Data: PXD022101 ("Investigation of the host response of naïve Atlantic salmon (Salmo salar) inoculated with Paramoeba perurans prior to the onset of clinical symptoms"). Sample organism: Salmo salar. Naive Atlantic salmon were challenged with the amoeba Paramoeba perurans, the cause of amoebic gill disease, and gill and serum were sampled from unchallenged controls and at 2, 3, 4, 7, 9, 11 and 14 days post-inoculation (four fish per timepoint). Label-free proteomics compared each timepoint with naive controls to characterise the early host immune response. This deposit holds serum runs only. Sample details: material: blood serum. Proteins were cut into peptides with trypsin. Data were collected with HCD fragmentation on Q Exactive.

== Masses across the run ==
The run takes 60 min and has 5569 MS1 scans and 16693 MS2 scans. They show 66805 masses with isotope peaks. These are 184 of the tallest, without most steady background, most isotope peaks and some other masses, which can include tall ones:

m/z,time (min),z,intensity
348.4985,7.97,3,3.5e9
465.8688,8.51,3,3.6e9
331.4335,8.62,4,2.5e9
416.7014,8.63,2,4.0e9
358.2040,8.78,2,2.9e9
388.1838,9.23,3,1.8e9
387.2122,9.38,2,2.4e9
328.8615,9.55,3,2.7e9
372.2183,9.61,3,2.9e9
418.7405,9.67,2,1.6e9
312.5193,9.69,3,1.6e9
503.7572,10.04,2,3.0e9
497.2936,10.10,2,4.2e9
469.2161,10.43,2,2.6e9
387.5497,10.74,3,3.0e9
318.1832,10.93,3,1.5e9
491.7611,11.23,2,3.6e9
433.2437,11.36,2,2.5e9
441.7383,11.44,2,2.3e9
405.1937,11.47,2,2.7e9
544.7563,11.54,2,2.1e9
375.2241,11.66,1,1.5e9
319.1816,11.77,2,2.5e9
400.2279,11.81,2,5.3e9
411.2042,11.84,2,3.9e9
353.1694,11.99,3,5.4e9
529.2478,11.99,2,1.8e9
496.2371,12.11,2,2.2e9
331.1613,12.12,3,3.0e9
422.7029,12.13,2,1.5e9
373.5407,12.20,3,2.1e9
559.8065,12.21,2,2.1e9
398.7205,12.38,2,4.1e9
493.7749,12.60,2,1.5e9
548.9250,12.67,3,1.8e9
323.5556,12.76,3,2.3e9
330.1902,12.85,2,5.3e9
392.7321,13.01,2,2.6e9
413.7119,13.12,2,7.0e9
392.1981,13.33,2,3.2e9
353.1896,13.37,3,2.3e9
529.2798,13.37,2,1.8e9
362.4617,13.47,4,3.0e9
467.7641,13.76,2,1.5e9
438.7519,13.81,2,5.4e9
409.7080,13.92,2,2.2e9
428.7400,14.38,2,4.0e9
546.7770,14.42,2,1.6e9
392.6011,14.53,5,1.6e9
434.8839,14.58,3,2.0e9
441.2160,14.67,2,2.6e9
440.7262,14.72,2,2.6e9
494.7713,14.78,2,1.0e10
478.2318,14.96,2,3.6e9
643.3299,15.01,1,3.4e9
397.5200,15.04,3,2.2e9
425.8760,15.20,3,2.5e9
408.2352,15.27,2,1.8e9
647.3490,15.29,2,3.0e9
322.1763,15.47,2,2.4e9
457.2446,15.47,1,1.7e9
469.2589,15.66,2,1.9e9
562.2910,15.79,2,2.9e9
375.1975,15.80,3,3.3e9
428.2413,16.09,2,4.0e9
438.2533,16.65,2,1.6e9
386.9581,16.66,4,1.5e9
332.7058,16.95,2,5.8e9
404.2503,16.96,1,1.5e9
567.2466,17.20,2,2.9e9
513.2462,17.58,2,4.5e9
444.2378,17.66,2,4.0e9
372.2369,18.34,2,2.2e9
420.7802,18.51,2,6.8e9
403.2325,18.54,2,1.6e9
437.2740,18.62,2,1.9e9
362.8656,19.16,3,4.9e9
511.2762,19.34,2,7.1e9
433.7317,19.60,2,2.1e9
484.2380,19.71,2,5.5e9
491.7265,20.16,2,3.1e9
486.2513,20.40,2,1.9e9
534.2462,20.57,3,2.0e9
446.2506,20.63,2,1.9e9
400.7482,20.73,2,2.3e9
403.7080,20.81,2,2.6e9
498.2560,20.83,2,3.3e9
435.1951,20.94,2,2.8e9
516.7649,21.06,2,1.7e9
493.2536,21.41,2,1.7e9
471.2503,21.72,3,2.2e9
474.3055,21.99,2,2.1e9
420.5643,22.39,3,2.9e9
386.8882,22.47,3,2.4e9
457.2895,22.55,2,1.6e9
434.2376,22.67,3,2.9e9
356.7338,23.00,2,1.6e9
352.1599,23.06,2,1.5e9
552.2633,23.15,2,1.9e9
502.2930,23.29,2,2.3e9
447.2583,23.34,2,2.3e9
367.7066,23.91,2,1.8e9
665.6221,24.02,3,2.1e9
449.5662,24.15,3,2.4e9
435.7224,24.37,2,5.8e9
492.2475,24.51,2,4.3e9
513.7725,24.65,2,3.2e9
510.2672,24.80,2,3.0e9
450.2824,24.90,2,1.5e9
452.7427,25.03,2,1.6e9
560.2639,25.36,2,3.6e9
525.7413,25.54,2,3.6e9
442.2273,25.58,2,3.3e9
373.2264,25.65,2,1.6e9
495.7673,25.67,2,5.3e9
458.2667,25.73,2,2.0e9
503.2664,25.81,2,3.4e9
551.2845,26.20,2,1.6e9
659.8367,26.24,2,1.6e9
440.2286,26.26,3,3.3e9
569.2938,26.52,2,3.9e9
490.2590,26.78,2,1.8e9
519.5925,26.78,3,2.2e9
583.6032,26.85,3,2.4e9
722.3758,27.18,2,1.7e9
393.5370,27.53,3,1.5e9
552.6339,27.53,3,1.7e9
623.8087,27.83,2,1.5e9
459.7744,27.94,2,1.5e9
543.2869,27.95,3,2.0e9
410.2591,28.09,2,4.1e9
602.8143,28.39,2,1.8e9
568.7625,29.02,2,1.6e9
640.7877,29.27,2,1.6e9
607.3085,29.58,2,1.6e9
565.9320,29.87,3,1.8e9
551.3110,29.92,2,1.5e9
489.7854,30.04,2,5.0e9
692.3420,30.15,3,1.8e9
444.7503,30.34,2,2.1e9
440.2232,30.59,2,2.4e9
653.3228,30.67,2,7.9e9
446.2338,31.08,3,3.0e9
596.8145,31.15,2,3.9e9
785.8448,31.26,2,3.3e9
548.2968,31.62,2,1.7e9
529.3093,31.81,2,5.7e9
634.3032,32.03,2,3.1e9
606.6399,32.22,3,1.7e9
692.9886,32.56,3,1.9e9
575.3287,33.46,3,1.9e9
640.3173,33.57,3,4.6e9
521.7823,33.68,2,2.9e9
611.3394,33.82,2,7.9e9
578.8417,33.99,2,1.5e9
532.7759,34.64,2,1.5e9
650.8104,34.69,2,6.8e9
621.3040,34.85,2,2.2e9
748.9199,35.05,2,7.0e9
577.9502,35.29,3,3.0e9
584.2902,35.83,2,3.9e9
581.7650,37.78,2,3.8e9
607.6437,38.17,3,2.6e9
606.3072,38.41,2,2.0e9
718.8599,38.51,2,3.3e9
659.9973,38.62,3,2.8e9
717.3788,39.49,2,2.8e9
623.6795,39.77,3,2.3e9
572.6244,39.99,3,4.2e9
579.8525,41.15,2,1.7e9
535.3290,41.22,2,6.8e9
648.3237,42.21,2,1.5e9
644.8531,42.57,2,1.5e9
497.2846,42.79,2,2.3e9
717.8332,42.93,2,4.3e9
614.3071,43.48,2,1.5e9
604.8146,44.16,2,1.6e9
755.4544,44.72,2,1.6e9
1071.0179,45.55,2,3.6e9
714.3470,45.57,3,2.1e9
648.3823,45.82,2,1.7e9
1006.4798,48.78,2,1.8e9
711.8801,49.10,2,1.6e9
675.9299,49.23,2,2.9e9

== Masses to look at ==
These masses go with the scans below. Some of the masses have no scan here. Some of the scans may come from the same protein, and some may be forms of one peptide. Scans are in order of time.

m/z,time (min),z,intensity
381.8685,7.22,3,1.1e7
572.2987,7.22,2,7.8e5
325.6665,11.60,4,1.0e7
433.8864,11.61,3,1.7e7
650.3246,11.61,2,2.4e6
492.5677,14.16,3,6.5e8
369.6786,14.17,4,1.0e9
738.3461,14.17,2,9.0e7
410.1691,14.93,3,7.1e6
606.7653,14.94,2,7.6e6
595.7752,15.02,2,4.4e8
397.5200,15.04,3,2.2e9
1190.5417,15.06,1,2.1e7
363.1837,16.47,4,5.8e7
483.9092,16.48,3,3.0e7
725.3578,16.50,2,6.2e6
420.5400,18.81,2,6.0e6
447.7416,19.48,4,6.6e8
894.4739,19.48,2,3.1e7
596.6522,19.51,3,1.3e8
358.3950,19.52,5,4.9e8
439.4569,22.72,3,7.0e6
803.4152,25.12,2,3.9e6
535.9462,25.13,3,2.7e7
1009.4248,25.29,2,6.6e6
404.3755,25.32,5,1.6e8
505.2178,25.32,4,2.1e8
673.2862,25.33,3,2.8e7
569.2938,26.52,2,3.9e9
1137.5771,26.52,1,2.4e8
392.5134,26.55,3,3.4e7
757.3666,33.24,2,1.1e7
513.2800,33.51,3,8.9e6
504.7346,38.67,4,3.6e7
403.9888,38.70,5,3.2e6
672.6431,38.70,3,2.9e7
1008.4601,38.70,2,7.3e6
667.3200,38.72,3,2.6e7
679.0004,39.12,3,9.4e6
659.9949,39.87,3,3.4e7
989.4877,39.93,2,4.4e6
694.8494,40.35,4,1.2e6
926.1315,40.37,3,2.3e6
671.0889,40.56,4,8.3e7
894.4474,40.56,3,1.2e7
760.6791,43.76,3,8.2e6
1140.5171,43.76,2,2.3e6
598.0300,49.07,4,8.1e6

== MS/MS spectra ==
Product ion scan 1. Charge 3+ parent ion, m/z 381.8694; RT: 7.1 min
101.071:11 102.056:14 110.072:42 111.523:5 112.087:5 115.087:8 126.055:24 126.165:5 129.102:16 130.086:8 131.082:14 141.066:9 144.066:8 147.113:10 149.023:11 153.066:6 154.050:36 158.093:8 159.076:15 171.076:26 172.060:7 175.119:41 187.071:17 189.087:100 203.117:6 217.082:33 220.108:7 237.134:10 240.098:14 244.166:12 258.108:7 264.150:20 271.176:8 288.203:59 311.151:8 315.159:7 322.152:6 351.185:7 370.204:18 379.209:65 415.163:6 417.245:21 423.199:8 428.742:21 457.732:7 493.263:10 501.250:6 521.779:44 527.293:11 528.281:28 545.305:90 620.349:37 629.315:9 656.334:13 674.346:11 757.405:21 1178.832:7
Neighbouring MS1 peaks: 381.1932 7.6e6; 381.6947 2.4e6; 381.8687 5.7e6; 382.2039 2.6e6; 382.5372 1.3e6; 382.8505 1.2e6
Peak annotations: 102.056 -> immonium E, 110.072 -> immonium H, 112.087 -> immonium R-NH3, 129.102 -> y1-H2O, 130.086 -> y1-NH3, 131.082 -> a2, 141.066 -> b2-H2O, 147.113 -> y1, 159.076 -> b2, 244.166 -> y2, 379.209 -> y6^2, 423.199 -> int GEVH, 428.742 -> y7^2, 493.263 -> y8^2, 521.779 -> y9^2, 620.349 -> y5, 757.405 -> y6
Peptide: TGEVHGRYPK
Reliability: very strong, 99%
From: Hemopexin (hpxa, A0A1S3PQV6)

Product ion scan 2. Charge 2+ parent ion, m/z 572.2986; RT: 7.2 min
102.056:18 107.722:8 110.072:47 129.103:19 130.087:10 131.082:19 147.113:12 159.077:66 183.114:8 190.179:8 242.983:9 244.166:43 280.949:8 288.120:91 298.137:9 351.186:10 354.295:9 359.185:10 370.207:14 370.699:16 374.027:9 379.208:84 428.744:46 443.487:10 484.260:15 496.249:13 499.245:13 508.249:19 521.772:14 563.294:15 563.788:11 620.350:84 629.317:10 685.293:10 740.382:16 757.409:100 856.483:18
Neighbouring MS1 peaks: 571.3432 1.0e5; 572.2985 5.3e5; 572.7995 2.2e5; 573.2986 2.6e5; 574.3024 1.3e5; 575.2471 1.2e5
Same neutral mass as scan 1, at another charge and at about the same time. Shared peaks include that scan's b2, y1, y2, y5, y6, y6^2, y7^2 and y9^2.
Peak annotations: 102.056 -> immonium E, 110.072 -> immonium H, 129.103 -> y1-H2O, 130.087 -> y1-NH3, 131.082 -> a2, 147.113 -> y1, 159.077 -> b2, 244.166 -> y2, 288.120 -> b3, 351.186 -> int HGR, 370.699 -> y6-NH3^2, 379.208 -> y6^2, 428.744 -> y7^2, 484.260 -> y8-H2O^2, 499.245 -> b9^2, 521.772 -> y9^2, 563.294 -> parent-H2O^2, 563.788 -> parent-NH3^2, 620.350 -> y5, 740.382 -> y6-NH3, 757.409 -> y6, 856.483 -> y7
Peptide: TGEVHGRYPK
Reliability: very strong, 99%
From: Hemopexin (hpxa, A0A1S3PQV6)

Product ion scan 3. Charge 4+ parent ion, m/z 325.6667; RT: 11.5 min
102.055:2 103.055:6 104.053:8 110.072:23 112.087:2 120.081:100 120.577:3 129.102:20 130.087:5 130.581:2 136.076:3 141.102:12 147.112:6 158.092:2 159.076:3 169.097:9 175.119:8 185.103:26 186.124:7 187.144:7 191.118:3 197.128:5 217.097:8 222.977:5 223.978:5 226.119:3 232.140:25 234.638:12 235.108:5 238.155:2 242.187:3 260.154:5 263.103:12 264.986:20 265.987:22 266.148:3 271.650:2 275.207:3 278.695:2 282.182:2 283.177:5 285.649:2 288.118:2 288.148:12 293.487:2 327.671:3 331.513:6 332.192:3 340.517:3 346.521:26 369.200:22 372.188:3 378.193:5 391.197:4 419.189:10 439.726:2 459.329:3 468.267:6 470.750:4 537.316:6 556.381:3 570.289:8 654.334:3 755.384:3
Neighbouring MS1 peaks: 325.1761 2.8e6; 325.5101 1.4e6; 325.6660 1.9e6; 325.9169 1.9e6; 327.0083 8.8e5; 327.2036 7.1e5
Peak annotations: 102.055 -> immonium E, 110.072 -> immonium H, 112.087 -> immonium R-NH3, 120.081 -> immonium F, 158.092 -> y1-NH3, 159.076 -> int TG, 175.119 -> y1, 185.103 -> y3^2, 232.140 -> y2, 234.638 -> y4^2, 235.108 -> a2, 263.103 -> b2, 283.177 -> int PK(+57.02), 288.118 -> int TGE, 327.671 -> y6^2, 346.521 -> y9^3, 369.200 -> y3, 378.193 -> y7^2, 468.267 -> y4, 470.750 -> y8^2, 570.289 -> int PK(+57.02)TGE, 654.334 -> y6, 755.384 -> y7
Peptide: FDPK(+57.02)TGEVHGR
Reliability: strong, 90%
From: Hemopexin (hpxa, A0A1S3PQV6)

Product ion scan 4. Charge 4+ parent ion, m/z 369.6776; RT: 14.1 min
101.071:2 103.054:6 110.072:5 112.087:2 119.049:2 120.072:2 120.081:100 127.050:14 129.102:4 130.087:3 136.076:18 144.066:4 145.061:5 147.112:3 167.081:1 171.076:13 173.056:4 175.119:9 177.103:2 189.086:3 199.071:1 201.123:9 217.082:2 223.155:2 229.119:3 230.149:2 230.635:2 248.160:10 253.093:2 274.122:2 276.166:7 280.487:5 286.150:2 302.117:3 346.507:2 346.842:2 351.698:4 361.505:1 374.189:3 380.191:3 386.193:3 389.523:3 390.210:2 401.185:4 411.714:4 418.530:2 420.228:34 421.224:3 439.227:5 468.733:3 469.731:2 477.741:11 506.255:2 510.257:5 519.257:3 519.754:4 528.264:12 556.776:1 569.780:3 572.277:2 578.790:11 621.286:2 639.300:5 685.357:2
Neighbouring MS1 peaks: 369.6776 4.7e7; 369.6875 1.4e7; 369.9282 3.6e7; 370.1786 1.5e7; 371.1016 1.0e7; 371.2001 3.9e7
Peak annotations: 110.072 -> immonium H, 112.087 -> immonium R-NH3, 120.081 -> immonium F, 145.061 -> int GD-CO, 173.056 -> int GD, 175.119 -> y1, 177.103 -> a2, 189.086 -> int DT-CO, 199.071 -> int DT-H2O, 217.082 -> int DT, 230.635 -> y3^2, 253.093 -> int DH, 280.487 -> y6^3, 286.150 -> y2-H2O, 302.117 -> b3-H2O, 351.698 -> y5^2, 380.191 -> int HIE, 386.193 -> y9^3, 411.714 -> y6-NH3^2, 420.228 -> y6^2, 468.733 -> y7-H2O^2, 477.741 -> y7^2, 519.257 -> y8-H2O^2, 519.754 -> y8-NH3^2, 528.264 -> y8^2, 569.780 -> y9-H2O^2, 572.277 -> y4-NH3, 578.790 -> y9^2, 685.357 -> y5-NH3
Peptide: FGDTTDHIERER
Reliability: very strong, 99%
From: Hemopexin (hpxa, A0A1S3PQV6)

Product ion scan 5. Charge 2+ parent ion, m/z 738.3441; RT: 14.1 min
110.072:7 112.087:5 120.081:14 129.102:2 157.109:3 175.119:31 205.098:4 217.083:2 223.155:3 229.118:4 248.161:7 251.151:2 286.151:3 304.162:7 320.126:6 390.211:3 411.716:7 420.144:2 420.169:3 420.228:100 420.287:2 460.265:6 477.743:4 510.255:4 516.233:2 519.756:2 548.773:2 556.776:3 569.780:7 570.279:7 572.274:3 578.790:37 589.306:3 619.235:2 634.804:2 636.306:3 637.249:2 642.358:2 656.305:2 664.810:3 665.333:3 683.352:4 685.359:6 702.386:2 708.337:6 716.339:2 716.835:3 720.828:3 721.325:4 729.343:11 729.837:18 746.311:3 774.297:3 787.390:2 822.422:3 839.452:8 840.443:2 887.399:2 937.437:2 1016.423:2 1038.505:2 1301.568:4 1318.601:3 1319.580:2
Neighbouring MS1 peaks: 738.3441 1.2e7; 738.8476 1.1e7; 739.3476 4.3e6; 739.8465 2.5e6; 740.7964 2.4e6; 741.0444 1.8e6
Same neutral mass as scan 4, in a different charge state and at about the same time. Recurring here: scan 4's y1, y6^2, y7^2 and y9^2.
Peak annotations: 110.072 -> immonium H, 112.087 -> immonium R-NH3, 120.081 -> immonium F, 157.109 -> y1-H2O, 175.119 -> y1, 205.098 -> b2, 217.083 -> int DT, 223.155 -> int HI-CO, 251.151 -> int HI, 286.151 -> y2-H2O, 304.162 -> y2, 320.126 -> b3, 411.716 -> y6-NH3^2, 420.228 -> y6^2, 460.265 -> y3, 477.743 -> y7^2, 519.756 -> y8-NH3^2, 569.780 -> y9-H2O^2, 570.279 -> y9-NH3^2, 572.274 -> y4-NH3, 578.790 -> y9^2, 589.306 -> y4, 619.235 -> b6-H2O, 636.306 -> y10^2, 637.249 -> b6, 656.305 -> y11-NH3^2, 664.810 -> y11^2, 685.359 -> y5-NH3, 702.386 -> y5, 729.343 -> parent-H2O^2, 729.837 -> parent-NH3^2, 746.311 -> a7, 774.297 -> b7, 822.422 -> y6-NH3, 839.452 -> y6, 887.399 -> b8, 937.437 -> y7-NH3, 1016.423 -> b9, 1038.505 -> y8-NH3, 1301.568 -> b11
Peptide: FGDTTDHIERER
Reliability: very strong, 99%
From: Hemopexin (hpxa, A0A1S3PQV6)

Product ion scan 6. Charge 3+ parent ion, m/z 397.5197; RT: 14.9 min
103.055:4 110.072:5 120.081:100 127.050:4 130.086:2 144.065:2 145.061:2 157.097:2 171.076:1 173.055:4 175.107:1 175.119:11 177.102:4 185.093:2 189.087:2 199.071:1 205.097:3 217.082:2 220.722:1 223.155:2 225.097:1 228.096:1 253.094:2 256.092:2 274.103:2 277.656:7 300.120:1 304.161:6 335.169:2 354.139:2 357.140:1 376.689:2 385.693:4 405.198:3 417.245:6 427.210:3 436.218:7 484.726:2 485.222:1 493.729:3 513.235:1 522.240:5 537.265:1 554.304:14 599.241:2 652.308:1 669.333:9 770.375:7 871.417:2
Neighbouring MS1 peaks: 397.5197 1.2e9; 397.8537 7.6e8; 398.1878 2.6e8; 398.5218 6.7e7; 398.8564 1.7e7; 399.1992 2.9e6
Relative to scan 5, the neutral mass is about 285.14 Da lighter. Shared peaks include scan 5's b2, y1 and y2. Shifted by that mass, divided by the ion's charge: scan 5's y5 to 417.245 (y3 here), y6 to 554.304 (y4 here), y6^2 to 277.656 (y4^2 here), y7^2 to 335.169 (y5^2 here), y9^2 to 436.218 (y7^2 here).
Peak annotations: 110.072 -> immonium H, 120.081 -> immonium F, 145.061 -> int GD-CO, 173.055 -> int GD, 175.119 -> y1, 177.102 -> a2, 189.087 -> int DT-CO, 199.071 -> int DT-H2O, 205.097 -> b2, 217.082 -> int DT, 225.097 -> int DH-CO, 253.094 -> int DH, 256.092 -> int GDT-H2O, 274.103 -> int GDT, 277.656 -> y4^2, 304.161 -> y2, 335.169 -> y5^2, 354.139 -> int TDH, 376.689 -> y6-H2O^2, 385.693 -> y6^2, 417.245 -> y3, 427.210 -> y7-H2O^2, 436.218 -> y7^2, 484.726 -> y8-H2O^2, 485.222 -> y8-NH3^2, 493.729 -> y8^2, 513.235 -> y9-H2O^2, 522.240 -> y9^2, 554.304 -> y4, 652.308 -> y5-NH3, 669.333 -> y5, 770.375 -> y6
Peptide: FGDTTDHIER
Reliability: very strong, 99%
From: Hemopexin (hpxa, A0A1S3PQV6)

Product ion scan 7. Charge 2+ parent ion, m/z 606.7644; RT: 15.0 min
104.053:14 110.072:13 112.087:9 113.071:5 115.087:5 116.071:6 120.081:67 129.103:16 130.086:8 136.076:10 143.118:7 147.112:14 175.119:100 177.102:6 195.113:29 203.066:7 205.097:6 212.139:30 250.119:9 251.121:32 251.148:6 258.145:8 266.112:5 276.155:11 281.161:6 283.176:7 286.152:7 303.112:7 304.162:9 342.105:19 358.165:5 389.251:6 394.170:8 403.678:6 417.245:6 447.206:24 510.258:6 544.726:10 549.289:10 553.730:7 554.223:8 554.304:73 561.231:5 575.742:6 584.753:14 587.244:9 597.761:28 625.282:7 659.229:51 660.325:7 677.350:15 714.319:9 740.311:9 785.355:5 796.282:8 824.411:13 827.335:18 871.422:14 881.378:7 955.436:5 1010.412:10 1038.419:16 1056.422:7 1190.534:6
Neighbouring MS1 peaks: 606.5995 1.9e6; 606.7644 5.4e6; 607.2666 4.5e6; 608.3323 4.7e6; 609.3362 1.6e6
Against scan 6, this peptide measures about 21.98 Da heavier. Recurring here: that scan's b2, y1, y2, y3 and y4.
Peak annotations: 110.072 -> immonium H, 112.087 -> immonium R-NH3, 120.081 -> immonium F, 175.119 -> y1, 177.102 -> a2, 205.097 -> b2, 251.148 -> int HI, 286.152 -> y2-H2O, 304.162 -> y2, 342.105 -> b3, 417.245 -> y3, 554.304 -> y4, 597.761 -> parent-H2O^2, 659.229 -> b6, 796.282 -> b7, 871.422 -> y7, 1010.412 -> a9, 1038.419 -> b9
Peptide: FGDTTDHIER plus a sodium ion in place of a proton (+21.982 Da), site not determined
Reliability: strong, 90%
From: Hemopexin (hpxa, A0A1S3PQV6)

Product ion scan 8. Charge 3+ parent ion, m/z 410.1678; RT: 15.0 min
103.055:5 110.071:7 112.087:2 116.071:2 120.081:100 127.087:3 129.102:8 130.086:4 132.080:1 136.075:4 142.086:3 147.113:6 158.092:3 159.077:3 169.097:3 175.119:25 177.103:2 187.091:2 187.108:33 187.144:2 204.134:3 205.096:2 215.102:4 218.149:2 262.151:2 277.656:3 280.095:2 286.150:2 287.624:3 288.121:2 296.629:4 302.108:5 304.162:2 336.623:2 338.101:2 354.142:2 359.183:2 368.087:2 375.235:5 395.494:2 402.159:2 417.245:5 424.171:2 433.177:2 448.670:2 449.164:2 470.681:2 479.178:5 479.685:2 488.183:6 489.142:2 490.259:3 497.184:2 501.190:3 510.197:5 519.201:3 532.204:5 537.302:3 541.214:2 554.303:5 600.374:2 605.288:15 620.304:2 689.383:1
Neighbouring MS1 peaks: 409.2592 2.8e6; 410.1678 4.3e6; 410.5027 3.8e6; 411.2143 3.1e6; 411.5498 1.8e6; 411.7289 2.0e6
Relative to scan 6, the neutral mass is about 37.94 Da heavier. Recurring here: scan 6's b2, y1, y2, y3, y4 and y4^2. Moved by the same mass, divided by the ion's charge: scan 6's y5^2 to 354.142, y9^2 to 541.214.
Peak annotations: 110.071 -> immonium H, 112.087 -> immonium R-NH3, 120.081 -> immonium F, 158.092 -> y1-NH3, 175.119 -> y1, 177.103 -> a2, 205.096 -> b2, 277.656 -> y4^2, 286.150 -> y2-H2O, 304.162 -> y2, 354.142 -> y5^2, 417.245 -> y3, 532.204 -> y9-H2O^2, 541.214 -> y9^2, 554.303 -> y4
Peptide: FGDTTDHIER plus a calcium ion in place of two protons (+37.947 Da), site not determined
Reliability: strong, 90%
From: Hemopexin (hpxa, A0A1S3PQV6)

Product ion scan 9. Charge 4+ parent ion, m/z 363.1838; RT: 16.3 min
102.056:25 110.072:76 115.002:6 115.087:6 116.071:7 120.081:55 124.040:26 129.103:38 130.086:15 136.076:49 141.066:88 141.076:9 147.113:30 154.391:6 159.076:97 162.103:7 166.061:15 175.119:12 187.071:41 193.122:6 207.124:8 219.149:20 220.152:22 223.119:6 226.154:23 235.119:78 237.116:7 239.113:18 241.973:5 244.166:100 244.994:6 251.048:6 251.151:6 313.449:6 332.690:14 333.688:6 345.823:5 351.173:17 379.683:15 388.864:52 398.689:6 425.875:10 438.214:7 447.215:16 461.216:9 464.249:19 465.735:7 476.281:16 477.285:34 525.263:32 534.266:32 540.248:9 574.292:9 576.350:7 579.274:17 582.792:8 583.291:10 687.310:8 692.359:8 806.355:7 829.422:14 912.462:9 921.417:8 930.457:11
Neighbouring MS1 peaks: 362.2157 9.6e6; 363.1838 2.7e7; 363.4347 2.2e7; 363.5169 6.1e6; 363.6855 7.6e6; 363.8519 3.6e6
Peak annotations: 102.056 -> immonium E, 110.072 -> immonium H, 129.103 -> a2, 130.086 -> y1-NH3, 136.076 -> immonium Y, 147.113 -> y1, 226.154 -> y2-H2O, 244.166 -> y2, 379.683 -> b7^2, 388.864 -> y10^3, 464.249 -> y4, 465.735 -> y8^2, 525.263 -> y9-H2O^2, 534.266 -> y9^2, 579.274 -> y5, 582.792 -> y10^2, 583.291 -> y10^2 13C, 692.359 -> y6, 829.422 -> y7, 912.462 -> y8-H2O, 930.457 -> y8
Peptide: VGEPHTHLDGYPK
Reliability: very strong, 99%
From: Hemopexin (hpxa, A0A1S3PQV6)

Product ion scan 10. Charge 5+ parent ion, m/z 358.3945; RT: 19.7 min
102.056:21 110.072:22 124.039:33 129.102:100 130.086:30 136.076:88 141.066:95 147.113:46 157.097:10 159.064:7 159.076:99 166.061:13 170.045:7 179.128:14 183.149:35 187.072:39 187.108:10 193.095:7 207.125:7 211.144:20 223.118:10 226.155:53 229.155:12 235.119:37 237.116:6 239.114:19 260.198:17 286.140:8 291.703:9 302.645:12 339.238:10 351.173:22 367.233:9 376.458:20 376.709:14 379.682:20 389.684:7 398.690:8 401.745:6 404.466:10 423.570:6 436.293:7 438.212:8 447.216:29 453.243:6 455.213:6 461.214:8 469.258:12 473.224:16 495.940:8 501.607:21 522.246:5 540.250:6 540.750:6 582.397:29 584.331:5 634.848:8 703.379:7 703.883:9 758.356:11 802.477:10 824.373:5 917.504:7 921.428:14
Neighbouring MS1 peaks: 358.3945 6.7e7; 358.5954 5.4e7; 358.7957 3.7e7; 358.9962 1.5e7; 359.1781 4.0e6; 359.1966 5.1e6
Compared with scan 9, this peptide measures about 338.23 Da heavier. The peaks in common include scan 9's b7^2 and y1. Shifted by that mass, divided by the ion's charge: that scan's y2 to 582.397 (y5 here), y4 to 802.477 (y7 here), y5 to 917.504 (y8 here), y8^2 to 634.848 (y11^2 here), y9^2 to 703.379 (y12^2 here).
Peak annotations: 102.056 -> immonium E, 110.072 -> immonium H, 129.102 -> a2, 130.086 -> y1-NH3, 136.076 -> immonium Y, 147.113 -> y1, 157.097 -> b2, 179.128 -> y3^2, 260.198 -> y2, 286.140 -> b3, 291.703 -> y5^2, 339.238 -> y3-H2O, 379.682 -> b7^2, 401.745 -> y7^2, 423.570 -> y11^3, 436.293 -> int PKPL, 469.258 -> y12^3, 473.224 -> int PHTH, 501.607 -> y13^3, 522.246 -> b10^2, 582.397 -> y5, 584.331 -> y10^2, 634.848 -> y11^2, 703.379 -> y12^2, 703.883 -> y12^2 13C, 758.356 -> b7, 802.477 -> y7, 917.504 -> y8
Peptide: VGEPHTHLDGYPKPLK
Reliability: very strong, 99%
From: Hemopexin (hpxa, A0A1S3PQV6)

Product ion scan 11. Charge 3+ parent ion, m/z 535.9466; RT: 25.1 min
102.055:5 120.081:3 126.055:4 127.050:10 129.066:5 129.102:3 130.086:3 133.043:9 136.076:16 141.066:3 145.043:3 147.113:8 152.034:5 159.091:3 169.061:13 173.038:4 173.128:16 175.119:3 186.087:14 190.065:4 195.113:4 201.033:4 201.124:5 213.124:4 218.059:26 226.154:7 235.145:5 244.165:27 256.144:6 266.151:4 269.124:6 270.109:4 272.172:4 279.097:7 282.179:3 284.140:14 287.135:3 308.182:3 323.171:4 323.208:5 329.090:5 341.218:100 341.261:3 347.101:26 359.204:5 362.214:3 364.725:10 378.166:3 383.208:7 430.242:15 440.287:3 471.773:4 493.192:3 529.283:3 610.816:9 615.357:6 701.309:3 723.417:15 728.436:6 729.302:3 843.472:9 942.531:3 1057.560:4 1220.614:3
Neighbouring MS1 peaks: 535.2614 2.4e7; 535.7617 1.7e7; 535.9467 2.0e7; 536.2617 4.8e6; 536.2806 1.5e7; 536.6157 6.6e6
Peak annotations: 136.076 -> immonium Y, 169.061 -> b2-NH3, 175.119 -> y1, 186.087 -> b2, 269.124 -> b3-H2O, 270.109 -> b3-NH3, 272.172 -> y2, 287.135 -> b3, 308.182 -> y5^2, 359.204 -> y3, 364.725 -> y6^2, 378.166 -> int VYD, 430.242 -> y4, 471.773 -> y8^2, 493.192 -> int YDVD, 529.283 -> y9^2, 610.816 -> y10^2, 615.357 -> y5, 728.436 -> y6, 843.472 -> y7, 942.531 -> y8, 1057.560 -> y9, 1220.614 -> y10
Peptide: GQTVYDVDLK(+57.02)ASPR
Reliability: strong, 90%
From: Hemopexin (hpxa, A0A1S3PQV6)

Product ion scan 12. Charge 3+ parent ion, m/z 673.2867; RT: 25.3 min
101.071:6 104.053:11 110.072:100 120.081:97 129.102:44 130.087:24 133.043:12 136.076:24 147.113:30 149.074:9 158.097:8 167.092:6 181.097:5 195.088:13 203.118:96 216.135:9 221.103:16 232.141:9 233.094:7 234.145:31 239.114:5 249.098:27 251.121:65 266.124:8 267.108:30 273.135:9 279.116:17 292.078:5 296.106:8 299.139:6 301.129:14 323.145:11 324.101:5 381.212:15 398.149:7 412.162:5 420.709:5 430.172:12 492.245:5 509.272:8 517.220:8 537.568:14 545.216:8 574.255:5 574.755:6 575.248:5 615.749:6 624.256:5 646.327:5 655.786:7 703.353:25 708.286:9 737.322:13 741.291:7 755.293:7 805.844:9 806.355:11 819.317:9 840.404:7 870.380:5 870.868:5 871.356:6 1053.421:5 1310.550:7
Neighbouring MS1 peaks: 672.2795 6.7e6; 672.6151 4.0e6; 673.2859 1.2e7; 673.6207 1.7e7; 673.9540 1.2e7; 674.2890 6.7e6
Peak annotations: 101.071 -> immonium Q, 104.053 -> immonium M, 110.072 -> immonium H, 120.081 -> immonium F, 129.102 -> y1-H2O, 130.087 -> y1-NH3, 133.043 -> immonium C(cam), 136.076 -> immonium Y, 147.113 -> y1, 167.092 -> int HG-CO, 195.088 -> int HG, 216.135 -> y2-H2O, 234.145 -> y2, 239.114 -> int EH-CO, 249.098 -> int EH-H2O, 251.121 -> a2, 266.124 -> int HQ, 267.108 -> int EH, 273.135 -> int HY-CO, 279.116 -> b2, 296.106 -> int YC(+57.02)-CO, 301.129 -> int HY, 323.145 -> int GHQ, 324.101 -> int YC(+57.02), 381.212 -> y3, 398.149 -> int MEH, 412.162 -> int EHY-H2O, 420.709 -> y7^2, 430.172 -> int EHY, 492.245 -> y4-NH3, 509.272 -> y4, 517.220 -> a4, 537.568 -> y12^3, 545.216 -> b4, 574.255 -> y9^2, 574.755 -> y9^2 13C, 646.327 -> y5, 655.786 -> y10^2, 703.353 -> y6, 708.286 -> b5, 737.322 -> y11^2, 755.293 -> b11^2, 805.844 -> y12^2, 819.317 -> b12^2, 840.404 -> y7, 870.380 -> y13^2, 871.356 -> b6, 1310.550 -> y10
Peptide: FMEHYYC(+57.02)FHGHQFSK
Reliability: very strong, 99%
From: Hemopexin (hpxa, A0A1S3PQV6)

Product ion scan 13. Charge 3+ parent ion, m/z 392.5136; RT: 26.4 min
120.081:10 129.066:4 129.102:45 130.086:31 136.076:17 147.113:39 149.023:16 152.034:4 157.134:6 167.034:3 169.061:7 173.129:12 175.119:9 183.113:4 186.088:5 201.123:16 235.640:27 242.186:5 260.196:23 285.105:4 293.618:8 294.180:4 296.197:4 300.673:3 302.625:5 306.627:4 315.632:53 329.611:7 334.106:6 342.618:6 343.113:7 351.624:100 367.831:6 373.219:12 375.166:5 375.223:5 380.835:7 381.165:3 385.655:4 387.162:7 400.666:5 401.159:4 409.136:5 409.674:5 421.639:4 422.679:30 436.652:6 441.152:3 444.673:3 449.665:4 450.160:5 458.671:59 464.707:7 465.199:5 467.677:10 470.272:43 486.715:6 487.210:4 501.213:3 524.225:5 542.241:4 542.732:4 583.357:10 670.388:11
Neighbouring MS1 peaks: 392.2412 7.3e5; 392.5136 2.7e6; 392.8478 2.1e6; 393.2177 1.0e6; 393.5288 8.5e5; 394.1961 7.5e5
Peak annotations: 129.102 -> y1-H2O, 130.086 -> y1-NH3, 136.076 -> immonium Y, 147.113 -> y1, 169.061 -> b2-NH3, 186.088 -> b2, 242.186 -> y2-H2O, 260.196 -> y2, 375.223 -> y3, 387.162 -> y6-NH3^2, 486.715 -> y8-H2O^2, 487.210 -> y8-NH3^2
Peptide: GQTVYDVDLK + a calcium ion in place of two protons (+37.947 Da) (site open)
Reliability: weak, 40%
From: Hemopexin (hpxa, A0A1S3PQV6), if the peptide is right

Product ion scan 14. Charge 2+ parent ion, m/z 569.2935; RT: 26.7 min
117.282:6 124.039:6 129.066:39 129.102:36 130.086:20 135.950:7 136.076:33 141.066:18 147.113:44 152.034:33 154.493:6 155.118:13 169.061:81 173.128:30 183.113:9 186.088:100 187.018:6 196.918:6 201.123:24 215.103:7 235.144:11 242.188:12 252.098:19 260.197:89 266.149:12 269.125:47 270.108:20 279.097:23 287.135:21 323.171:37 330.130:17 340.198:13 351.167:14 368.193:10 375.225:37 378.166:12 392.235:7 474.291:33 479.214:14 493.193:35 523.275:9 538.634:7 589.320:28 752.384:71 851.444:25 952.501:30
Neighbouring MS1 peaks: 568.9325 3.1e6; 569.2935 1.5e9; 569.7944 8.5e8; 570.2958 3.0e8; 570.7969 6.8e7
Against scan 11, the neutral mass is about 468.25 Da lighter. Recurring here: scan 11's b2 and b3. Shifted by that mass: scan 11's y5 to 147.113 (y1 here), y6 to 260.197 (y2 here), y7 to 375.225 (y3 here), y8 to 474.291 (y4 here), y9 to 589.320 (y5 here).
Peak annotations: 129.102 -> y1-H2O, 130.086 -> y1-NH3, 136.076 -> immonium Y, 147.113 -> y1, 169.061 -> b2-NH3, 173.128 -> int TV-CO, 183.113 -> int TV-H2O, 186.088 -> b2, 201.123 -> int TV, 215.103 -> int DV, 242.188 -> y2-H2O, 260.197 -> y2, 269.125 -> b3-H2O, 270.108 -> b3-NH3, 279.097 -> int YD, 287.135 -> b3, 330.130 -> int DVD, 368.193 -> b4-H2O, 375.225 -> y3, 378.166 -> int VYD, 474.291 -> y4, 479.214 -> int TVYD, 493.193 -> int YDVD, 589.320 -> y5, 752.384 -> y6, 851.444 -> y7, 952.501 -> y8
Peptide: GQTVYDVDLK
Reliability: very strong, 99%
From: Hemopexin (hpxa, A0A1S3PQV6)

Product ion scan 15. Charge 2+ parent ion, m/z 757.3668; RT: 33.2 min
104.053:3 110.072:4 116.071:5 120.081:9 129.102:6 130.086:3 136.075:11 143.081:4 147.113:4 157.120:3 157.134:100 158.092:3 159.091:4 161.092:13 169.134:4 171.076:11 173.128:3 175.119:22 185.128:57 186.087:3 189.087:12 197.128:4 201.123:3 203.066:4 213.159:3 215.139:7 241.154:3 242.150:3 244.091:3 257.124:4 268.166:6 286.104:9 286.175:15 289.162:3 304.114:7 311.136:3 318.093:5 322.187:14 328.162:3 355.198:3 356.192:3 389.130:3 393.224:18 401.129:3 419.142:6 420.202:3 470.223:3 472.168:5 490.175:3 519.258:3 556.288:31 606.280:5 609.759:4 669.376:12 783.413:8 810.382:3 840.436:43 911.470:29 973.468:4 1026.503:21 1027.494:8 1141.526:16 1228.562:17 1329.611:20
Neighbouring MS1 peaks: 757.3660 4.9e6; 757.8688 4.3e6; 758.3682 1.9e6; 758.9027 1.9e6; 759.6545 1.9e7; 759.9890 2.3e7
Peak annotations: 120.081 -> immonium F, 136.075 -> immonium Y, 157.134 -> a2, 158.092 -> y1-NH3, 161.092 -> int TS-CO, 171.076 -> int TS-H2O, 175.119 -> y1, 185.128 -> b2, 189.087 -> int TS, 197.128 -> int IT-H2O, 203.066 -> int SD, 215.139 -> int IT, 244.091 -> int DAG, 268.166 -> b3-H2O, 286.104 -> int TSD-H2O, 286.175 -> b3, 304.114 -> int TSD, 318.093 -> int SDD, 322.187 -> y2, 355.198 -> b4-H2O, 356.192 -> int AGNI, 389.130 -> int SDDA, 393.224 -> y3, 419.142 -> int TSDD, 470.223 -> b5-H2O, 556.288 -> y4, 669.376 -> y5, 783.413 -> y6, 840.436 -> y7, 911.470 -> y8, 1026.503 -> y9, 1141.526 -> y10, 1228.562 -> y11, 1329.611 -> y12
Peptide: AITSDDAGNIYAFR
Reliability: very strong, 99%
From: Hemopexin (hpxa, A0A1S3PQV6)

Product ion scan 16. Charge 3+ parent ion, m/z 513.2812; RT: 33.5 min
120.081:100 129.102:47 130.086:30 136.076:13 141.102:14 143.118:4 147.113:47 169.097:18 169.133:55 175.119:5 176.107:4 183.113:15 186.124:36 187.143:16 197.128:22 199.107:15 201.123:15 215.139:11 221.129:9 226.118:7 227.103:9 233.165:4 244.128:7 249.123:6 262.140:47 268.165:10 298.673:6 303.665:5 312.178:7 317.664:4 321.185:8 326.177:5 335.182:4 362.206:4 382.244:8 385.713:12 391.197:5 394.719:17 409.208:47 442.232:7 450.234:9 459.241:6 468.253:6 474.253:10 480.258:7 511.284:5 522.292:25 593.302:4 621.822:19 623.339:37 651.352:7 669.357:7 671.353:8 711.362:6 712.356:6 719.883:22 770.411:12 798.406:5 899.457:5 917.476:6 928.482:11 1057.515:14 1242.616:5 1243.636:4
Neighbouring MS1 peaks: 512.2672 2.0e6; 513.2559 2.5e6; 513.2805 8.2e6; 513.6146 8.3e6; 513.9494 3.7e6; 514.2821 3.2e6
Peak annotations: 120.081 -> immonium F, 129.102 -> y1-H2O, 130.086 -> y1-NH3, 147.113 -> y1, 169.133 -> a2, 187.143 -> int TL-CO, 197.128 -> b2, 215.139 -> int TL, 221.129 -> int TF-CO, 244.128 -> y2-H2O, 249.123 -> int TF, 262.140 -> y2, 362.206 -> int FTL, 382.244 -> int PVK(+57.02), 391.197 -> y3-H2O, 409.208 -> y3, 480.258 -> y12^3, 511.284 -> int PVK(+57.02)E, 522.292 -> y4, 621.822 -> y10^2, 623.339 -> y5, 669.357 -> int PVK(+57.02)EGT, 671.353 -> y11^2, 711.362 -> y12-NH3^2, 719.883 -> y12^2, 770.411 -> y6, 928.482 -> y8, 1057.515 -> y9
Peptide: VPVK(+57.02)EGTFTLFDK
Reliability: moderate, 75%
From: Hemopexin (hpxa, A0A1S3PQV6), if the peptide is right

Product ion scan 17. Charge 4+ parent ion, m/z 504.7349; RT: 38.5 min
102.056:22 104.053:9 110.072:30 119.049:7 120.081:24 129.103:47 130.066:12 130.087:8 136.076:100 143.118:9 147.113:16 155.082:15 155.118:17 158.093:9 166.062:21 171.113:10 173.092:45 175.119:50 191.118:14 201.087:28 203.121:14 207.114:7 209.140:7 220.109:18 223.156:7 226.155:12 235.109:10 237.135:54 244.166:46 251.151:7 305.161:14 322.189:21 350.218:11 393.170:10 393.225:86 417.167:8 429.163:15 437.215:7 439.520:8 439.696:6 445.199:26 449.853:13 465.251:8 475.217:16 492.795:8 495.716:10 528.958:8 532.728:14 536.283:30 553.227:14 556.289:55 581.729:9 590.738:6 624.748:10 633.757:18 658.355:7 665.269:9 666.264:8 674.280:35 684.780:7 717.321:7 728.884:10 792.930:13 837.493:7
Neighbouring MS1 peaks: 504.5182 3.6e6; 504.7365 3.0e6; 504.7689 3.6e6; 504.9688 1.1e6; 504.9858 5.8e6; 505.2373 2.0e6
Against scan 15, the neutral mass is about 502.19 Da heavier. Recurring here: scan 15's y1, y2, y3 and y4.
Peak annotations: 110.072 -> immonium H, 120.081 -> immonium F, 136.076 -> immonium Y, 158.093 -> y1-NH3, 175.119 -> y1, 207.114 -> int YA-CO, 209.140 -> a2, 223.156 -> int HL-CO, 235.109 -> int YA, 237.135 -> b2, 251.151 -> int HL, 305.161 -> y2-NH3, 322.189 -> y2, 350.218 -> b3, 393.225 -> y3, 437.215 -> int HLDA, 465.251 -> b4, 495.716 -> b9^2, 536.283 -> b5, 553.227 -> b10^2, 556.289 -> y4, 581.729 -> y10-NH3^2, 624.748 -> y11-H2O^2, 633.757 -> y11^2, 665.269 -> b13-H2O^2, 674.280 -> b13^2
Peptide: VHLDAITSDDAGNIYAFR plus a potassium ion in place of a proton (+37.956 Da), site not determined
Reliability: strong, 90%
From: Hemopexin (hpxa, A0A1S3PQV6)

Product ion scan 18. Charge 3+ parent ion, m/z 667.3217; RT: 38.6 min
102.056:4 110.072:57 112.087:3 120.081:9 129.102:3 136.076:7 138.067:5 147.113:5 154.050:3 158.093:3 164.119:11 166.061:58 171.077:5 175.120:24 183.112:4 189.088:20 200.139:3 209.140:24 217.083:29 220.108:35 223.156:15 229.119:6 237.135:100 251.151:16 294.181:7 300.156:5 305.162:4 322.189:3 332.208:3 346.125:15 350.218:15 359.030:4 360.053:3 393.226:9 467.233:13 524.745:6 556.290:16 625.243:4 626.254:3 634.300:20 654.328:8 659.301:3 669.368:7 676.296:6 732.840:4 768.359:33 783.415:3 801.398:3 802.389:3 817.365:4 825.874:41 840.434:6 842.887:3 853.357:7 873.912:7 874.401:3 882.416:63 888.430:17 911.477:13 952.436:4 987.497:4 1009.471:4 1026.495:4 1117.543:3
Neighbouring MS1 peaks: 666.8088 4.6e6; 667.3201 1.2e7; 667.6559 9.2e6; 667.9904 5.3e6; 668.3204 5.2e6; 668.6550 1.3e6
Against scan 17, the neutral mass is about 15.97 Da lighter. Recurring here: that scan's b2, b3, y1, y2, y3 and y4.
Peak annotations: 110.072 -> immonium H, 112.087 -> immonium R-NH3, 120.081 -> immonium F, 136.076 -> immonium Y, 158.093 -> y1-NH3, 171.077 -> int TS-H2O, 175.120 -> y1, 189.088 -> int TS, 209.140 -> a2, 223.156 -> int HL-CO, 229.119 -> int LD, 237.135 -> b2, 251.151 -> int HL, 300.156 -> int LDA, 305.162 -> y2-NH3, 322.189 -> y2, 332.208 -> b3-H2O, 350.218 -> b3, 393.226 -> y3, 524.745 -> y9^2, 556.290 -> y4, 634.300 -> y17^3, 669.368 -> y5, 676.296 -> y12^2, 732.840 -> y13^2, 768.359 -> y14^2, 783.415 -> y6, 817.365 -> y15-NH3^2, 825.874 -> y15^2, 840.434 -> y7, 873.912 -> y16-NH3^2, 882.416 -> y16^2, 911.477 -> y8
Peptide: VHLDAITSDDAGNIYAFR with a sodium ion in place of a proton (+21.982 Da); the site is not settled
Reliability: strong, 90%
From: Hemopexin (hpxa, A0A1S3PQV6)

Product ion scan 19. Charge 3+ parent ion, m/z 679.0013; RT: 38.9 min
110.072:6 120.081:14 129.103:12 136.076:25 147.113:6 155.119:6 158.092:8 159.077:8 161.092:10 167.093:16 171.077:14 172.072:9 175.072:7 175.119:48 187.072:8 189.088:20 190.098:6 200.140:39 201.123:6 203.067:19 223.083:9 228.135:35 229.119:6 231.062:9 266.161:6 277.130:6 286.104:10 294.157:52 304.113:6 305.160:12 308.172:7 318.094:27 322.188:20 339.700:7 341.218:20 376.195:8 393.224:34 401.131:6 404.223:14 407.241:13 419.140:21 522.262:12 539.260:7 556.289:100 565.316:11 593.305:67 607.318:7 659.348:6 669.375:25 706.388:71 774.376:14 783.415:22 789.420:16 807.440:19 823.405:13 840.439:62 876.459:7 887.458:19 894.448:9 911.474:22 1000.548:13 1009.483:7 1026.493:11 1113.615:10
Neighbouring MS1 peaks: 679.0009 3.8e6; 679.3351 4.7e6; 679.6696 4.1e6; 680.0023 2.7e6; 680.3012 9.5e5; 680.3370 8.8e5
Against scan 17, this peptide measures about 19.07 Da heavier. The peaks in common include that scan's y1, y2, y3 and y4.
Peak annotations: 110.072 -> immonium H, 120.081 -> immonium F, 129.103 -> a1, 136.076 -> immonium Y, 158.092 -> y1-NH3, 159.077 -> int DA-CO, 161.092 -> int TS-CO, 171.077 -> int TS-H2O, 172.072 -> int GN, 175.072 -> int SD-CO, 175.119 -> y1, 187.072 -> int DA, 189.088 -> int TS, 200.140 -> int NI-CO, 201.123 -> int LD-CO, 203.067 -> int SD, 228.135 -> int NI, 229.119 -> int LD, 231.062 -> int DD, 266.161 -> a2, 286.104 -> int TSD-H2O, 294.157 -> b2, 304.113 -> int TSD, 305.160 -> y2-NH3, 318.094 -> int SDD, 322.188 -> y2, 376.195 -> y3-NH3, 393.224 -> y3, 404.223 -> b7^2, 407.241 -> b3, 419.140 -> int TSDD, 522.262 -> b4, 539.260 -> y4-NH3, 556.289 -> y4, 593.305 -> b5, 669.375 -> y5, 706.388 -> b6, 783.415 -> y6, 789.420 -> b7-H2O, 807.440 -> b7, 823.405 -> y7-NH3, 840.439 -> y7, 876.459 -> b8-H2O, 894.448 -> y8-NH3, 911.474 -> y8, 1026.493 -> y9
Peptide: (+57.02)-VHLDAITSDDAGNIYAFR
Reliability: weak, 60%
Alternatives: VH(+57.02)LDAITSDDAGNIYAFR, very weak, 15%
From: Hemopexin (hpxa, A0A1S3PQV6), if the peptide is right

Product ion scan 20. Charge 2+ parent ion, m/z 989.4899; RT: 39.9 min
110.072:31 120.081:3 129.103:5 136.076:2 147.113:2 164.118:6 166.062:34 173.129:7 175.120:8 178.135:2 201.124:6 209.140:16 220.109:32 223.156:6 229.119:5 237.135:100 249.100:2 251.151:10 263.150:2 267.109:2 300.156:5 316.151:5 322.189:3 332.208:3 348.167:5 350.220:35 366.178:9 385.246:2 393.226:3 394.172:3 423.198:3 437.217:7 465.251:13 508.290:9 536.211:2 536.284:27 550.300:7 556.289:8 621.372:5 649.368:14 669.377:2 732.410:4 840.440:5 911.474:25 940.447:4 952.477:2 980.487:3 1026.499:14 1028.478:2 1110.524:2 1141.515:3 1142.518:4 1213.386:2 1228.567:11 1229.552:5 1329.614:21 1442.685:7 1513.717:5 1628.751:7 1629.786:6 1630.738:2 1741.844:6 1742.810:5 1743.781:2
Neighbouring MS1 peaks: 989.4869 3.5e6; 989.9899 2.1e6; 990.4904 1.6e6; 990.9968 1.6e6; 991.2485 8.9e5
Against scan 18, the neutral mass is about 21.98 Da lighter. Shared peaks include scan 18's b3, y1, y2, y3, y4, y5, y7 and y8.
Peak annotations: 110.072 -> immonium H, 120.081 -> immonium F, 136.076 -> immonium Y, 175.120 -> y1, 201.124 -> int LD-CO, 209.140 -> a2, 223.156 -> int HL-CO, 229.119 -> int LD, 237.135 -> b2, 251.151 -> int HL, 300.156 -> int LDA, 322.189 -> y2, 332.208 -> b3-H2O, 350.220 -> b3, 366.178 -> int HLD, 393.226 -> y3, 437.217 -> int HLDA, 465.251 -> b4, 508.290 -> a5, 536.284 -> b5, 556.289 -> y4, 621.372 -> a6, 649.368 -> b6, 669.377 -> y5, 732.410 -> b7-H2O, 840.440 -> y7, 911.474 -> y8, 952.477 -> b9, 980.487 -> parent-H2O^2, 1026.499 -> y9, 1228.567 -> y11, 1329.614 -> y12, 1442.685 -> y13, 1513.717 -> y14, 1628.751 -> y15, 1741.844 -> y16
Peptide: VHLDAITSDDAGNIYAFR
Reliability: very strong, 99%
From: Hemopexin (hpxa, A0A1S3PQV6)

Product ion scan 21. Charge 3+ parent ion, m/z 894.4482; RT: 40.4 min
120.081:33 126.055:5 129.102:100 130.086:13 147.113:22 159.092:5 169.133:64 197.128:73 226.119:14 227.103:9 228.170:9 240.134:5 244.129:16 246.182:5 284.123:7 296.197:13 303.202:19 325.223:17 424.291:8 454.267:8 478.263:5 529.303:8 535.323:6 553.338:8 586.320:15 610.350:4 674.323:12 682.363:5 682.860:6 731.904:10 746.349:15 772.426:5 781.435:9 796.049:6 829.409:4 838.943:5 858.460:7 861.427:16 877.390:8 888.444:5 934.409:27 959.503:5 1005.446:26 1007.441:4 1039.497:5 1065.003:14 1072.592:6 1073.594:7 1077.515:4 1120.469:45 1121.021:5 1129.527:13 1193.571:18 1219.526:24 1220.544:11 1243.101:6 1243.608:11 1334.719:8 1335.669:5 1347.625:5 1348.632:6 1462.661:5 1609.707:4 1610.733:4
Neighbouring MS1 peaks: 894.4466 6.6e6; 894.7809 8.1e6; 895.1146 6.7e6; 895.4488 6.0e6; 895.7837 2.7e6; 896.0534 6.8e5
Peak annotations: 120.081 -> immonium F, 129.102 -> y1-H2O, 130.086 -> y1-NH3, 147.113 -> y1, 169.133 -> a2, 197.128 -> b2, 227.103 -> int PE, 228.170 -> y2-H2O, 244.129 -> int DK, 246.182 -> y2, 284.123 -> int GPE, 296.197 -> b3, 303.202 -> y3, 325.223 -> int PVK, 424.291 -> b4, 454.267 -> int PVKE, 529.303 -> y5, 535.323 -> b5-H2O, 553.338 -> b5, 586.320 -> y6, 610.350 -> b6, 674.323 -> y13^2, 731.904 -> b13^2, 746.349 -> y7, 772.426 -> b14-H2O^2, 781.435 -> b14^2, 796.049 -> y22^3, 838.943 -> b15^2, 858.460 -> b8, 861.427 -> y24^3, 877.390 -> y8, 888.444 -> parent-H2O^3, 934.409 -> y9, 959.503 -> b9, 1005.446 -> y10, 1039.497 -> b19-H2O^2, 1065.003 -> y20^2, 1072.592 -> b10, 1073.594 -> b10 13C, 1120.469 -> y11, 1121.021 -> y21-NH3^2, 1129.527 -> y21^2, 1193.571 -> y22^2, 1219.526 -> y12, 1243.101 -> y23^2, 1243.608 -> y23^2 13C, 1334.719 -> b12, 1347.625 -> y13, 1348.632 -> y13 13C, 1462.661 -> y14, 1609.707 -> y15
Peptide: VPVKEGTFTLFDKVDAGMC(+57.02)GPEGVK
Reliability: very strong, 99%
From: Hemopexin (hpxa, A0A1S3PQV6)

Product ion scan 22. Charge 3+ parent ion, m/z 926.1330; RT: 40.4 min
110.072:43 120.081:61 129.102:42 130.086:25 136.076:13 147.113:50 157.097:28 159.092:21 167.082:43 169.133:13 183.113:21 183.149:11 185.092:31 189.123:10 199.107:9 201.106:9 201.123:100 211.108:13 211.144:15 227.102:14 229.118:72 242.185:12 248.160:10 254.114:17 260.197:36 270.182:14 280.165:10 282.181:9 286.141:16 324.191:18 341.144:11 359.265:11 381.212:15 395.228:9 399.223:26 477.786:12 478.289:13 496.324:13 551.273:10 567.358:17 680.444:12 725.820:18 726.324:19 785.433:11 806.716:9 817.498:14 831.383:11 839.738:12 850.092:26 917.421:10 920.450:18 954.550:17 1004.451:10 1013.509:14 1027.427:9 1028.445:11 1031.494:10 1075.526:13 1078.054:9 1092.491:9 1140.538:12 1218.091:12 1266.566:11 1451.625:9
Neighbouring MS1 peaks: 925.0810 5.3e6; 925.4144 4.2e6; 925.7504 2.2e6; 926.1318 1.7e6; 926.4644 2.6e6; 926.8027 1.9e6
Peak annotations: 110.072 -> immonium H, 120.081 -> immonium F, 129.102 -> y1-H2O, 130.086 -> y1-NH3, 147.113 -> y1, 157.097 -> int GV, 183.149 -> int PI-CO, 201.123 -> a2, 211.108 -> b2-H2O, 211.144 -> int PI, 229.118 -> b2, 242.185 -> y2-H2O, 260.197 -> y2, 270.182 -> int VLG, 286.141 -> int GVE, 324.191 -> b3-H2O, 359.265 -> y3, 381.212 -> b4-H2O, 399.223 -> b4, 477.786 -> y8^2, 478.289 -> y8^2 13C, 496.324 -> y4, 567.358 -> y5, 680.444 -> y6, 817.498 -> y7, 850.092 -> y23^3, 920.450 -> parent-NH3^3, 954.550 -> y8, 1031.494 -> b10, 1075.526 -> y19^2, 1218.091 -> y22^2
Peptide: EVLGVEGPIDAAFVC(+57.02)QDHHIAHVIK with a sodium ion in place of a proton (+21.982 Da); the site is not settled
Reliability: strong, 90%
From: Hemopexin (hpxa, A0A1S3PQV6)

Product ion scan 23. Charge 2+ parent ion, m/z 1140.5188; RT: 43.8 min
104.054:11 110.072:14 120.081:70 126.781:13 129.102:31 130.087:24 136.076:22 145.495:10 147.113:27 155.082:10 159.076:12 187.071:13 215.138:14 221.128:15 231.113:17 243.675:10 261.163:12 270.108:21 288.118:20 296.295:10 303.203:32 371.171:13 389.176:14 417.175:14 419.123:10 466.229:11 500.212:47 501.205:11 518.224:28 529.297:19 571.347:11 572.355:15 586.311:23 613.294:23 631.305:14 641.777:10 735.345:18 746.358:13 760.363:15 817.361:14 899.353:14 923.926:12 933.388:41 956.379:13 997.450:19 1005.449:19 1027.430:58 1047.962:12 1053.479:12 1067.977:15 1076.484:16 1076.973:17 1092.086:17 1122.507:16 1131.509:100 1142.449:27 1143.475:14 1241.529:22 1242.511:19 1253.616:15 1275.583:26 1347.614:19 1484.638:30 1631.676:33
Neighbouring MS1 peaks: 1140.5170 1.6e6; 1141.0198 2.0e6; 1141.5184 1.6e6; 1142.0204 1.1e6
Against scan 21, the neutral mass is about 401.30 Da lighter. Recurring here: that scan's y1, y3, y5, y6, y7 and y10.
Peak annotations: 104.054 -> immonium M, 120.081 -> immonium F, 129.102 -> y1-H2O, 130.087 -> y1-NH3, 147.113 -> y1, 155.082 -> int GP, 159.076 -> a2, 187.071 -> b2, 215.138 -> int TL, 270.108 -> b3-H2O, 288.118 -> b3, 303.203 -> y3, 417.175 -> b4-H2O, 518.224 -> b5-H2O, 529.297 -> y5, 586.311 -> y6, 631.305 -> b6-H2O, 746.358 -> y7, 1005.449 -> y10, 1131.509 -> parent-H2O^2, 1142.449 -> y11, 1241.529 -> y12, 1275.583 -> b11, 1484.638 -> y14
Peptide: EGTFTLFDKVDAGMC(+57.02)GPEGVK + a sodium ion in place of a proton (+21.982 Da) (site open)
Reliability: strong, 90%
From: Hemopexin (hpxa, A0A1S3PQV6)

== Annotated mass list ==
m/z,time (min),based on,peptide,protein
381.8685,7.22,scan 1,TGEVHGRYPK,hpxa
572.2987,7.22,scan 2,TGEVHGRYPK,hpxa
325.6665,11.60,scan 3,FDPK(+57.02)TGEVHGR,hpxa
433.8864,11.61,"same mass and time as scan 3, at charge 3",FDPK(+57.02)TGEVHGR,hpxa
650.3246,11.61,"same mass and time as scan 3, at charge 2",FDPK(+57.02)TGEVHGR,hpxa
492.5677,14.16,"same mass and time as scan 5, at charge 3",FGDTTDHIERER,hpxa
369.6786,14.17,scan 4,FGDTTDHIERER,hpxa
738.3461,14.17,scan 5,FGDTTDHIERER,hpxa
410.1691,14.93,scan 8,FGDTTDHIER + a calcium ion in place of two protons (+37.947 Da) (site open),hpxa
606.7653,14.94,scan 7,FGDTTDHIER + a sodium ion in place of a proton (+21.982 Da) (site open),hpxa
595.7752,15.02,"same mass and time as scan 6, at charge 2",FGDTTDHIER,hpxa
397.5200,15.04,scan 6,FGDTTDHIER,hpxa
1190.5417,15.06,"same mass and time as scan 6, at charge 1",FGDTTDHIER,hpxa
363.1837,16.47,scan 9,VGEPHTHLDGYPK,hpxa
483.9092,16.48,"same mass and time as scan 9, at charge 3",VGEPHTHLDGYPK,hpxa
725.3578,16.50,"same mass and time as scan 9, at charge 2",VGEPHTHLDGYPK,hpxa
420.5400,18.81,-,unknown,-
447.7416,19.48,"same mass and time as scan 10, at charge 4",VGEPHTHLDGYPKPLK,hpxa
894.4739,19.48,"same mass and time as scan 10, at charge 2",VGEPHTHLDGYPKPLK,hpxa
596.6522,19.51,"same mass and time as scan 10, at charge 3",VGEPHTHLDGYPKPLK,hpxa
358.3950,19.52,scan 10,VGEPHTHLDGYPKPLK,hpxa
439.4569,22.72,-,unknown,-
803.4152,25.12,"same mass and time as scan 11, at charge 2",GQTVYDVDLK(+57.02)ASPR,hpxa
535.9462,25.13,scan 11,GQTVYDVDLK(+57.02)ASPR,hpxa
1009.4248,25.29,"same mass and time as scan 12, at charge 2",FMEHYYC(+57.02)FHGHQFSK,hpxa
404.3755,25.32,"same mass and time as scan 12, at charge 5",FMEHYYC(+57.02)FHGHQFSK,hpxa
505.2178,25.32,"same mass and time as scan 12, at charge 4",FMEHYYC(+57.02)FHGHQFSK,hpxa
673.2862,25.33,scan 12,FMEHYYC(+57.02)FHGHQFSK,hpxa
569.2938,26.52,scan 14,GQTVYDVDLK,hpxa
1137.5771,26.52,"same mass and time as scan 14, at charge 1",GQTVYDVDLK,hpxa
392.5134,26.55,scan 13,GQTVYDVDLK with a calcium ion in place of two protons (+37.947 Da); the site is not settled (only a guess),"hpxa, if the peptide is right"
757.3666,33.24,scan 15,AITSDDAGNIYAFR,hpxa
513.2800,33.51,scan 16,VPVK(+57.02)EGTFTLFDK (uncertain),"hpxa, if the peptide is right"
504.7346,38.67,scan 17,"VHLDAITSDDAGNIYAFR and a potassium ion in place of a proton (+37.956 Da), position not fixed by the fragments",hpxa
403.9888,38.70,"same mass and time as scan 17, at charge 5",VHLDAITSDDAGNIYAFR with a potassium ion in place of a proton (+37.956 Da) (unlocalised),hpxa
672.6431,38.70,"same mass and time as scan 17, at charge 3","VHLDAITSDDAGNIYAFR plus a potassium ion in place of a proton (+37.956 Da), site not determined",hpxa
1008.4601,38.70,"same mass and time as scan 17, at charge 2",VHLDAITSDDAGNIYAFR with a potassium ion in place of a proton (+37.956 Da) (unlocalised),hpxa
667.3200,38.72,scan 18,VHLDAITSDDAGNIYAFR with a sodium ion in place of a proton (+21.982 Da); the site is not settled,hpxa
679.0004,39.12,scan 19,(+57.02)-VHLDAITSDDAGNIYAFR (uncertain),"hpxa, if the peptide is right"
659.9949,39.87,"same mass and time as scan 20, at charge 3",VHLDAITSDDAGNIYAFR,hpxa
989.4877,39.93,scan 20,VHLDAITSDDAGNIYAFR,hpxa
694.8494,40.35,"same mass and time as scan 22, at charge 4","EVLGVEGPIDAAFVC(+57.02)QDHHIAHVIK plus a sodium ion in place of a proton (+21.982 Da), site not determined",hpxa
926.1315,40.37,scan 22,EVLGVEGPIDAAFVC(+57.02)QDHHIAHVIK with a sodium ion in place of a proton (+21.982 Da) (unlocalised),hpxa
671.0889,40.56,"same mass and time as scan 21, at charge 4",VPVKEGTFTLFDKVDAGMC(+57.02)GPEGVK,hpxa
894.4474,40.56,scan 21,VPVKEGTFTLFDKVDAGMC(+57.02)GPEGVK,hpxa
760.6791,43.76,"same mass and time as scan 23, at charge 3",EGTFTLFDKVDAGMC(+57.02)GPEGVK + a sodium ion in place of a proton (+21.982 Da) (site open),hpxa
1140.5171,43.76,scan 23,EGTFTLFDKVDAGMC(+57.02)GPEGVK with a sodium ion in place of a proton (+21.982 Da); the site is not settled,hpxa
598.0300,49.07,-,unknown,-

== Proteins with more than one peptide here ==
- Scans 1, 2, 3, 4, 5, 6, 7, 8, 9, 10, 11, 12, 14, 15, 17, 18, 20, 21, 22 and 23: 14 peptides of Hemopexin (hpxa, A0A1S3PQV6). These scans cover residues 207-235, 247-258, 262-279 and 332-411 of its 448 residues. Scans 13, 16 and 19 may belong here too.